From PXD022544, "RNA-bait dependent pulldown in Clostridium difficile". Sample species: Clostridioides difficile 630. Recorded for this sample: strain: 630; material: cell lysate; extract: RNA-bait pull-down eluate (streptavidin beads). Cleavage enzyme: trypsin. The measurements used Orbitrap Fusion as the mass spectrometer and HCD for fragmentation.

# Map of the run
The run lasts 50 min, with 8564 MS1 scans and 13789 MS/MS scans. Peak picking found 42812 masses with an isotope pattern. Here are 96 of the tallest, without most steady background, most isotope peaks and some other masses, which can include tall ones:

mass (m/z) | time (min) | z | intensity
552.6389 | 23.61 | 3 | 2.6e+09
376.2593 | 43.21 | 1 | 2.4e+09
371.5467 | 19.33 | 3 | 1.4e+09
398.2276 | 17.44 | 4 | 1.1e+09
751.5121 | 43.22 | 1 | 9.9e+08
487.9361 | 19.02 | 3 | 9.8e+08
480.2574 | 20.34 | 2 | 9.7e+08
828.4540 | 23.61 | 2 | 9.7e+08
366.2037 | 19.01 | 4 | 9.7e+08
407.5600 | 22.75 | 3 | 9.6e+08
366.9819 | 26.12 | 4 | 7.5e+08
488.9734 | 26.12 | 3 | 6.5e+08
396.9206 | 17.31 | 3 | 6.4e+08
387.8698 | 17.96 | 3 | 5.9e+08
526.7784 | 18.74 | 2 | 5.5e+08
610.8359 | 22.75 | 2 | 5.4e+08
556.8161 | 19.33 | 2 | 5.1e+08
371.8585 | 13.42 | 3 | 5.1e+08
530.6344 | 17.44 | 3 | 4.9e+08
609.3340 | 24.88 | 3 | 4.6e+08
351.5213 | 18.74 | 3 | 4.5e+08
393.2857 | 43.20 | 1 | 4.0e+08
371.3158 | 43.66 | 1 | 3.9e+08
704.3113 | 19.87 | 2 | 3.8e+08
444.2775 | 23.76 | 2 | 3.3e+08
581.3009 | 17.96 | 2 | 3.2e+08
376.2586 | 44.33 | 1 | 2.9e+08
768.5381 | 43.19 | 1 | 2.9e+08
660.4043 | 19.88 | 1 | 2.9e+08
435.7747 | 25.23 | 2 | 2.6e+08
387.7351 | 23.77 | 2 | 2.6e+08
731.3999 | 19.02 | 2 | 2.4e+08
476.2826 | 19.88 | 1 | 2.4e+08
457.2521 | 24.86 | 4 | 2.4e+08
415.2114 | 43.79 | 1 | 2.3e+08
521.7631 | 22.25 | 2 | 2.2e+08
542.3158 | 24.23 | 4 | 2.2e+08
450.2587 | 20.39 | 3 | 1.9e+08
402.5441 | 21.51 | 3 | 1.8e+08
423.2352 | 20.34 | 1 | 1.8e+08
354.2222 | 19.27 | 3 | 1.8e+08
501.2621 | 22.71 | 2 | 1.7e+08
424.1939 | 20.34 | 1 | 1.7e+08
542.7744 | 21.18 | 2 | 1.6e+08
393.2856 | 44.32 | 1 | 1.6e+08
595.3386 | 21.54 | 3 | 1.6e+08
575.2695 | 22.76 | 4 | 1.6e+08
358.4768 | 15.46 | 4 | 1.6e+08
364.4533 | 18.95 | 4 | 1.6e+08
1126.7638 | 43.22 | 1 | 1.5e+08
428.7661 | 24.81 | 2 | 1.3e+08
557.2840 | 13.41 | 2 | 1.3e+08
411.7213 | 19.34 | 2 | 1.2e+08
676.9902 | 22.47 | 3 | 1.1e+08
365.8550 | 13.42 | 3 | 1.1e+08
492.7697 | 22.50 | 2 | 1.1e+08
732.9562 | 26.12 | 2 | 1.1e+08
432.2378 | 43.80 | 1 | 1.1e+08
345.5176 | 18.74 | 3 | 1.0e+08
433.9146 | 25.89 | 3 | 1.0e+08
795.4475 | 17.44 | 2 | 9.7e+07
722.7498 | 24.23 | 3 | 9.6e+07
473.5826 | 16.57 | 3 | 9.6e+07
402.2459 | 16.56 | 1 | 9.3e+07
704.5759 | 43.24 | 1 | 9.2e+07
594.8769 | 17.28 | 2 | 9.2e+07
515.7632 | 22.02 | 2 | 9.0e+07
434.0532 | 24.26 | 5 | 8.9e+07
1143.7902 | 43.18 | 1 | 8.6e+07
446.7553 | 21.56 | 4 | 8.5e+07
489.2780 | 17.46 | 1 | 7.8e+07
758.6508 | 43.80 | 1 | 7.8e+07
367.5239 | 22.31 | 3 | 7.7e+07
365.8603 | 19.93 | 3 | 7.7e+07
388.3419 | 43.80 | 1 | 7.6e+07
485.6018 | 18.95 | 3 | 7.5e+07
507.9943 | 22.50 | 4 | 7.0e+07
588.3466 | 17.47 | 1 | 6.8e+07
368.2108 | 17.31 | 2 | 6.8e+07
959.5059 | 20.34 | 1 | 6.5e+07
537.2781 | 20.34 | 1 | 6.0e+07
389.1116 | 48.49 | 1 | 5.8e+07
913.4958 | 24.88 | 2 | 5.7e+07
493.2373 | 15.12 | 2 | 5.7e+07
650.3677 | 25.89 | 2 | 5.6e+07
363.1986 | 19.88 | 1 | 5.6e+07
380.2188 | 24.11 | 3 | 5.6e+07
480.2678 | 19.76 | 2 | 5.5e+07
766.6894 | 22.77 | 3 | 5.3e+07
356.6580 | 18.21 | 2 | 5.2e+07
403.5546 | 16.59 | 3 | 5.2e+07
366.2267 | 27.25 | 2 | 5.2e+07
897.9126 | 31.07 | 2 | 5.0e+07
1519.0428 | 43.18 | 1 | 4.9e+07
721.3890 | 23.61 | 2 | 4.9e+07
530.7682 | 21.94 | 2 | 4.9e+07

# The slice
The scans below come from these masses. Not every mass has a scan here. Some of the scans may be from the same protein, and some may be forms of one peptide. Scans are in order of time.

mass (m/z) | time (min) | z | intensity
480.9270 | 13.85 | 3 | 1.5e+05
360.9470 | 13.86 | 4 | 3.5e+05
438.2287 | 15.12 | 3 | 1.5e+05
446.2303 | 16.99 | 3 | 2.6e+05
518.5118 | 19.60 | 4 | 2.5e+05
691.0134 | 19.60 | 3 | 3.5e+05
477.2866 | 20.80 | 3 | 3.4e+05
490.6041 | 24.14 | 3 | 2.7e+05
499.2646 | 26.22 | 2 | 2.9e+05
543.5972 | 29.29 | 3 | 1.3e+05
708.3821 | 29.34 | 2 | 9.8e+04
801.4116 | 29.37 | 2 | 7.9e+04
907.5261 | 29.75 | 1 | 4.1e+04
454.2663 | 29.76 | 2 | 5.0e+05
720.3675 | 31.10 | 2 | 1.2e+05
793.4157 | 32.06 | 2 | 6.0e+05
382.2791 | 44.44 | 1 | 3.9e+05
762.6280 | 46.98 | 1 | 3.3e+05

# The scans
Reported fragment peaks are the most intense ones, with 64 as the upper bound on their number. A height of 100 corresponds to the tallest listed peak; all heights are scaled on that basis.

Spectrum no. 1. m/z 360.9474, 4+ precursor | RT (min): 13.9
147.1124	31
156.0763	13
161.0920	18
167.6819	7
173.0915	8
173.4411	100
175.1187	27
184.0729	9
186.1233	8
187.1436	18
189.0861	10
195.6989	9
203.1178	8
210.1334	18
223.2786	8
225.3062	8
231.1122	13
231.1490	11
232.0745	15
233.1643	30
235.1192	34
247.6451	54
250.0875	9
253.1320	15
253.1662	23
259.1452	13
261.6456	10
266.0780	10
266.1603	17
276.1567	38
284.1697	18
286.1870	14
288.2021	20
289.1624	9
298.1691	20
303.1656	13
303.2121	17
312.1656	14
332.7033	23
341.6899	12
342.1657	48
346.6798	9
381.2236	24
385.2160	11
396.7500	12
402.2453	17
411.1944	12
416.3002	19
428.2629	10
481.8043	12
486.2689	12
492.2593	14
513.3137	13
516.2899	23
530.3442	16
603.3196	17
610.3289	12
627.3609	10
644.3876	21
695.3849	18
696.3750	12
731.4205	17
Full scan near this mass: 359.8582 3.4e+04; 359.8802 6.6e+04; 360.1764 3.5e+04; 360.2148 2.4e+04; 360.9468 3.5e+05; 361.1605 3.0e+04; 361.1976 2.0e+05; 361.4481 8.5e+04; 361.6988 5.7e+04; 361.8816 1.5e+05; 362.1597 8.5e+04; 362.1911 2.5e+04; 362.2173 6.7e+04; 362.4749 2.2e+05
Matched peaks: 147.1124: y1; 303.2121: y2; 416.3002: y3; 530.3442: y4; 644.3876: y5; 731.4205: y6; 492.2593: y8^2+; 189.0861: b2; 286.1870: y2-17; 513.3137: y4-17; 627.3609: y5-17; 346.6798: b6-18^2+; 161.0920: a2
Peptide: STLRDHSNNIRK (0.99)

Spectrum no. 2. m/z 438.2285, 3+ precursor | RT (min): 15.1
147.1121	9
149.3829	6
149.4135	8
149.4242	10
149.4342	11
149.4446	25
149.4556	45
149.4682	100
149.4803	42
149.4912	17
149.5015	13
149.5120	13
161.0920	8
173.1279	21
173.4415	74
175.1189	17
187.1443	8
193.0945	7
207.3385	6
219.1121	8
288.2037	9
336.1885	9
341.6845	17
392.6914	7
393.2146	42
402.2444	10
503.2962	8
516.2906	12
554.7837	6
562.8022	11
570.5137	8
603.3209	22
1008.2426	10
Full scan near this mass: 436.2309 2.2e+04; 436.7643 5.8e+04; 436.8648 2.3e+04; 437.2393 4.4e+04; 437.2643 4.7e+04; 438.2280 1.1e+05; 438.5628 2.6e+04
Against scan 1, this peptide measures about 128.10 Da lighter. Shifted by that mass: scan 1's y2 to 175.1189 (y1 here), y3 to 288.2037 (y2 here), y4 to 402.2444 (y3 here), y5 to 516.2906 (y4 here), y6 to 603.3209 (y5 here).
Matched peaks: 175.1189: y1; 288.2037: y2; 402.2444: y3; 516.2906: y4; 603.3209: y5; 562.8022: y9^2+; 161.0920: a2
Peptide: STLRDHSNNIR (0.90)

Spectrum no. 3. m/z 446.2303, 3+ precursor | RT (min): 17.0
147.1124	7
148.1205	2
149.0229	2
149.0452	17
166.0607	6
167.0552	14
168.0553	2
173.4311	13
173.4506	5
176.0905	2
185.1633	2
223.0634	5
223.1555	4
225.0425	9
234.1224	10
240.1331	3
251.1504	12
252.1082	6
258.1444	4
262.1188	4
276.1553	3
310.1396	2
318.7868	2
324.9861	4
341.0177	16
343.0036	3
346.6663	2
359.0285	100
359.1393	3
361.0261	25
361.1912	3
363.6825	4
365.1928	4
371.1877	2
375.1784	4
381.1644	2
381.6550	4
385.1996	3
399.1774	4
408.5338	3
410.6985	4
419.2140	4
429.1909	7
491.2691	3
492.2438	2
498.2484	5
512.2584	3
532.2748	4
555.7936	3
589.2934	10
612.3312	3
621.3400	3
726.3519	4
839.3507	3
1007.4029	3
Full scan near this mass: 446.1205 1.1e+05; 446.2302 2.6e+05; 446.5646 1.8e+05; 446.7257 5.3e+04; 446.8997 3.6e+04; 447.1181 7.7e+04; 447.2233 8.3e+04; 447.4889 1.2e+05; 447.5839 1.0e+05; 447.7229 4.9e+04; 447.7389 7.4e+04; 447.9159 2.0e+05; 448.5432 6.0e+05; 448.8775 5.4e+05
Matched peaks: 147.1124: y1; 276.1553: y2; 532.2748: y5; 589.2934: y6; 726.3519: y7; 363.6825: y7^2+; 408.5338: y11^3+; 251.1504: b2; 365.1928: b3; 512.2584: b4; 258.1444: y2-18; 223.1555: a2
Peptide: LHNFVHGGAQEK (0.99)

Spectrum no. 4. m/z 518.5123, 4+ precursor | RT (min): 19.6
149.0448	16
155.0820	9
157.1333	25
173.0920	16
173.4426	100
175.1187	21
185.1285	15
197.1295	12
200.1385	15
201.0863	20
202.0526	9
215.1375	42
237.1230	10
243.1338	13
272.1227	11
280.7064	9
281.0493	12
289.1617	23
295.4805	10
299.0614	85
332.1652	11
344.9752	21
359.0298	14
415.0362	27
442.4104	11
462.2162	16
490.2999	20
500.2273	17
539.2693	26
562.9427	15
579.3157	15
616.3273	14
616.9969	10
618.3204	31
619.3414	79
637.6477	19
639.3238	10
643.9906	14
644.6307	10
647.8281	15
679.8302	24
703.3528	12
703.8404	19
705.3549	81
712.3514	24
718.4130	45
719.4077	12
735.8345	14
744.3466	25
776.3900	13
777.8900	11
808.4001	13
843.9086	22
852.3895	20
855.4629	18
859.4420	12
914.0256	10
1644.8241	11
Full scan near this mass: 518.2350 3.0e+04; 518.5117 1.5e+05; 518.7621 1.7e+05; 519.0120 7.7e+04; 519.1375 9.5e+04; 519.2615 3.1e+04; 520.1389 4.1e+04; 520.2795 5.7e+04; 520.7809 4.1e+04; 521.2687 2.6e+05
Matched peaks: 175.1187: y1; 490.2999: y4; 619.3414: y5; 718.4130: y6; 855.4629: y7; 679.8302: y11^2+; 744.3466: y12^2+; 808.4001: y13^2+; 539.2693: y13^3+; 843.9086: y14^2+; 562.9427: y14^3+; 272.1227: b3; 647.8281: y11-64^2+; 712.3514: y12-64^2+; 735.8345: y12-17^2+
Peptide: AAELAKENM(ox)QNHVETLTR (0.99)

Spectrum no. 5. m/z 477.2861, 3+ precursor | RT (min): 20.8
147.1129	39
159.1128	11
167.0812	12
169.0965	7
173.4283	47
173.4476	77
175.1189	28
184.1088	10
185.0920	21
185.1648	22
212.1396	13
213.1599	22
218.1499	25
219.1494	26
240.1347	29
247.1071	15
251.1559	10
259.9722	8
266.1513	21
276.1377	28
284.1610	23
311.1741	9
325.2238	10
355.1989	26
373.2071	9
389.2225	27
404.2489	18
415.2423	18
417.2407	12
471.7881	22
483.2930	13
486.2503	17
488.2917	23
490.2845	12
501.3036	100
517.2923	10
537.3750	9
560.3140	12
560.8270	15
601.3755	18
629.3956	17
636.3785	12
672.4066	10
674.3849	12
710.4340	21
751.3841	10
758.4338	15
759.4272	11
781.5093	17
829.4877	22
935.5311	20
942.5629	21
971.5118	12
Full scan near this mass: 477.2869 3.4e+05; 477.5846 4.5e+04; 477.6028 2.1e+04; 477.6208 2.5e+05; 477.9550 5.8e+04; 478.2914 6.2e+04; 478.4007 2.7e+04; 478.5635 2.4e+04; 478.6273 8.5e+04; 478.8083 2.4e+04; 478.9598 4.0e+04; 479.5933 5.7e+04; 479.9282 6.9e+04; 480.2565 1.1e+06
Matched peaks: 147.1129: y1; 218.1499: y2; 159.1128: y3^2+; 404.2489: y4; 501.3036: y5; 251.1559: y5^2+; 629.3956: y6; 758.4338: y7; 829.4877: y8; 415.2423: y8^2+; 942.5629: y9; 471.7881: y9^2+; 276.1377: b2; 389.2225: b3; 488.2917: b4; 601.3755: b5; 672.4066: b6; 483.2930: y5-18; 212.1396: b2-64; 325.2238: b3-64; 537.3750: b5-64; 167.0812: int(PS-18); 185.0920: int(PS); 185.1648: int(LV-28); 213.1599: int(LV); 266.1513: int(PSV-18); 284.1610: int(PSV); 355.1989: int(EKP)
Peptide: M(ox)KLVLAEKPSVAK (0.99)

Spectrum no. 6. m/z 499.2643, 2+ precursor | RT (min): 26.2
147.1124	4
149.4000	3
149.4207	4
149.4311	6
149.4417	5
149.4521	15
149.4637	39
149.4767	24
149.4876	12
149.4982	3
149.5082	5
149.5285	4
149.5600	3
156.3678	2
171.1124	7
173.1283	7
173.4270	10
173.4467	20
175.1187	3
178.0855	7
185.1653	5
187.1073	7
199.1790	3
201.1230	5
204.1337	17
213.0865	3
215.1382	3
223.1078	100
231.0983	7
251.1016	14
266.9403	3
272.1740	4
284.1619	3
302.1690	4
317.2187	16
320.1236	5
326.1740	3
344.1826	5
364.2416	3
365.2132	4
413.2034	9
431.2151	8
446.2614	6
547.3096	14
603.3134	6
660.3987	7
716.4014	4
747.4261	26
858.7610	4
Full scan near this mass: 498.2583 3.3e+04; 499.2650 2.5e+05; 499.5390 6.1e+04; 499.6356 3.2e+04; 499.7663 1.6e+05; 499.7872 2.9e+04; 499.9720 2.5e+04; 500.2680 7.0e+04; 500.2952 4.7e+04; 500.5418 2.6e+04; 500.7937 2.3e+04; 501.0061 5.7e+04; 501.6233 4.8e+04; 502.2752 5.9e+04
Matched peaks: 147.1124: y1; 204.1337: y2; 317.2187: y3; 446.2614: y4; 547.3096: y5; 660.3987: y6; 747.4261: y7; 251.1016: b2; 187.1073: y2-17; 365.2132: y7-18^2+; 320.1236: b3-18; 223.1078: a2; 171.1124: int(LG); 173.1283: int(SI-28); 201.1230: int(SI); 213.0865: int(TE-18); 215.1382: int(IT); 231.0983: int(TE); 284.1619: int(SIT-18); 302.1690: int(SIT); 326.1740: int(ITE-18); 344.1826: int(ITE); 431.2151: int(SITE)
Peptide: SYSITELGK (0.99)

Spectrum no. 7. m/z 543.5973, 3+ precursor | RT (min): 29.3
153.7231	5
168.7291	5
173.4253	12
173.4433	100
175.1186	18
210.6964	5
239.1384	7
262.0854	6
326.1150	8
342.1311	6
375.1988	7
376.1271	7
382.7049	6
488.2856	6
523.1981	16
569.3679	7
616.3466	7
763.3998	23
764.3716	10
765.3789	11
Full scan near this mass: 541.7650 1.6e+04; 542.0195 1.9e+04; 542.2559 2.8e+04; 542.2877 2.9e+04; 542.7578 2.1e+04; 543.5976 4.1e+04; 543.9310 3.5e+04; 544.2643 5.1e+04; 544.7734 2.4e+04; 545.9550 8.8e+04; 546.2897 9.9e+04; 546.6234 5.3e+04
Matched peaks: 763.3998: y6; 262.0854: b2; 376.1271: b3; 523.1981: b4
Peptide: M(ox)NNFPFVPEDKFK (0.80)

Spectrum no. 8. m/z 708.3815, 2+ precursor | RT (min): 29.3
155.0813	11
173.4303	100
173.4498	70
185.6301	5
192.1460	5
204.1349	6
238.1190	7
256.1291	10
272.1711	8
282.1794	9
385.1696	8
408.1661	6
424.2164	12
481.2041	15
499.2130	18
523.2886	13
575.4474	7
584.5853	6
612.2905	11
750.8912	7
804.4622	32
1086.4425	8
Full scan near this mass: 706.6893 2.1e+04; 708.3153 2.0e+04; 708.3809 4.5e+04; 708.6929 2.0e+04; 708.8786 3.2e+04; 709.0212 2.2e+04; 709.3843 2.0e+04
Matched peaks: 204.1349: y2; 424.2164: y4; 523.2886: y5; 804.4622: y8; 155.0813: b2; 256.1291: b3; 385.1696: b4; 499.2130: b5; 612.2905: b6; 238.1190: b3-18; 481.2041: b5-18; 282.1794: int(IPA)
Peptide: (+26)-AGTENIPAIVGYGK (0.85)

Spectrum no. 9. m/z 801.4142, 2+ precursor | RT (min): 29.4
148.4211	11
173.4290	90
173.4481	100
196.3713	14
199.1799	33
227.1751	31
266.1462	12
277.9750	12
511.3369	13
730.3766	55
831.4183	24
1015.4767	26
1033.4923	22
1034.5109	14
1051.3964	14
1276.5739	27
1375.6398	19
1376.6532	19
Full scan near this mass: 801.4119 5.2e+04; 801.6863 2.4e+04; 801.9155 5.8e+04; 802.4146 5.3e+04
Matched peaks: 730.3766: y6; 831.4183: y7; 1033.4923: y8; 1276.5739: y10; 1375.6398: y11; 227.1751: b2; 1015.4767: y8-18; 199.1799: a2; 1376.6532: y11 isotope
Peptide: ILVNEW(ox)TPEDITR (0.40)

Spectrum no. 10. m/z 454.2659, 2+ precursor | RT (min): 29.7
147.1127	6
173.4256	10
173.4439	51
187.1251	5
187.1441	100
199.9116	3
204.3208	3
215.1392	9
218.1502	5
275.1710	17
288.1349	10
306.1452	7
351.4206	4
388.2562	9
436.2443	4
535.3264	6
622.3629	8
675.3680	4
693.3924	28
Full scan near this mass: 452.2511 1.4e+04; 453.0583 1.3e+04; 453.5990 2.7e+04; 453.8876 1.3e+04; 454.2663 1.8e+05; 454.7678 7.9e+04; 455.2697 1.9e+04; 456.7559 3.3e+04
Matched peaks: 147.1127: y1; 218.1502: y2; 275.1710: y3; 388.2562: y4; 535.3264: y5; 622.3629: y6; 693.3924: y7; 215.1392: b2; 187.1441: a2; 288.1349: int(ASF-18); 306.1452: int(ASF)
Peptide: TIASFLGAK (0.99)

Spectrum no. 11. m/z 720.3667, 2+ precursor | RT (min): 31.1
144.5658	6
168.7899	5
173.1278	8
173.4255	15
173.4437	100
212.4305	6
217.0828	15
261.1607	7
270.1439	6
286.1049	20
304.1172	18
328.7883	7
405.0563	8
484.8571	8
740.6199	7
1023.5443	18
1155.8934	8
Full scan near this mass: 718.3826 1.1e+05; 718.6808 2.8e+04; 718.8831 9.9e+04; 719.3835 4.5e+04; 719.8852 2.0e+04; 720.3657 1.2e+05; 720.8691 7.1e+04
Matched peaks: 1023.5443: y9; 217.0828: b2; 304.1172: b3; 286.1049: b3-18
Peptide: TDSIFLEESLASK (0.90)

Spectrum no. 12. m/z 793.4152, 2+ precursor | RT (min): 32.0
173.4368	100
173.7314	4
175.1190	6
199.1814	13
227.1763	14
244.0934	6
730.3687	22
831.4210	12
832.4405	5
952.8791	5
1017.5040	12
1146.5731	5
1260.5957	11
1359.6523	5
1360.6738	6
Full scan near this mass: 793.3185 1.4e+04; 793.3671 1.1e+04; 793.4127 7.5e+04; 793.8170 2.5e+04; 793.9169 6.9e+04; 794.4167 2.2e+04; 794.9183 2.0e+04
Matched peaks: 175.1190: y1; 730.3687: y6; 831.4210: y7; 1017.5040: y8; 1260.5957: y10; 1359.6523: y11; 227.1763: b2; 199.1814: a2; 244.0934: int(NE)
Peptide: ILVNEWTPEDITR (0.99)

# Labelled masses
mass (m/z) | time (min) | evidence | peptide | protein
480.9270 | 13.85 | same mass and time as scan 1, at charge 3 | STLRDHSNNIRK | tkt1
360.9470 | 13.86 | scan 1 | STLRDHSNNIRK | tkt1
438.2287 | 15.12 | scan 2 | STLRDHSNNIR | tkt1
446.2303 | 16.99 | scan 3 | LHNFVHGGAQEK | iscS2
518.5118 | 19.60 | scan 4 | AAELAKENM(ox)QNHVETLTR | iscS2
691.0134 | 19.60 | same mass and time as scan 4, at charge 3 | AAELAKENM(ox)QNHVETLTR | iscS2
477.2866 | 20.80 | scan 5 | M(ox)KLVLAEKPSVAK | DNA topoisomerase (Q181Z2)
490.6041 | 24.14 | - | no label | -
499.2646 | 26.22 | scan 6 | SYSITELGK | DNA topoisomerase (Q181Z2)
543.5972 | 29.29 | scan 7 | M(ox)NNFPFVPEDKFK (uncertain) | DNA topoisomerase (Q181Z2), if the peptide is right
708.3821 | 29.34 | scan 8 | (+26)-AGTENIPAIVGYGK | iscS2
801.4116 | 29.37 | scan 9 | ILVNEW(ox)TPEDITR (only a guess) | DNA topoisomerase (Q181Z2), if the peptide is right
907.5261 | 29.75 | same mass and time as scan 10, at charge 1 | TIASFLGAK | DNA topoisomerase (Q181Z2)
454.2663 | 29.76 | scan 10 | TIASFLGAK | DNA topoisomerase (Q181Z2)
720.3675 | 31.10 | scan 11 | TDSIFLEESLASK | DNA topoisomerase (Q181Z2)
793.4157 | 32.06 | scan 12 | ILVNEWTPEDITR | DNA topoisomerase (Q181Z2)
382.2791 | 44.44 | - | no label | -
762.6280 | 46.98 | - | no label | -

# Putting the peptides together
- Scans 1 and 2: 2 peptides of Transketolase, N-terminal (Sedoheptulose-7-phosphate:D-glyceraldehyde-3-phosphate glycolaldehydetransferase) (tkt1, Q185J6). These scans cover residues 2-13 of its 270 residues.
- Scans 3, 4 and 8: 3 peptides of Cysteine desulfurase IscS (iscS2, Q18BE4). These scans cover residues 223-234 and 238-269 of its 397 residues.
- Scans 5, 6, 10, 11 and 12: 5 peptides of DNA topoisomerase (CD630_24040, Q181Z2). These scans cover residues 1-22, 131-143, 322-334 and 527-535 of its 742 residues. Scans 7 and 9 may belong here too.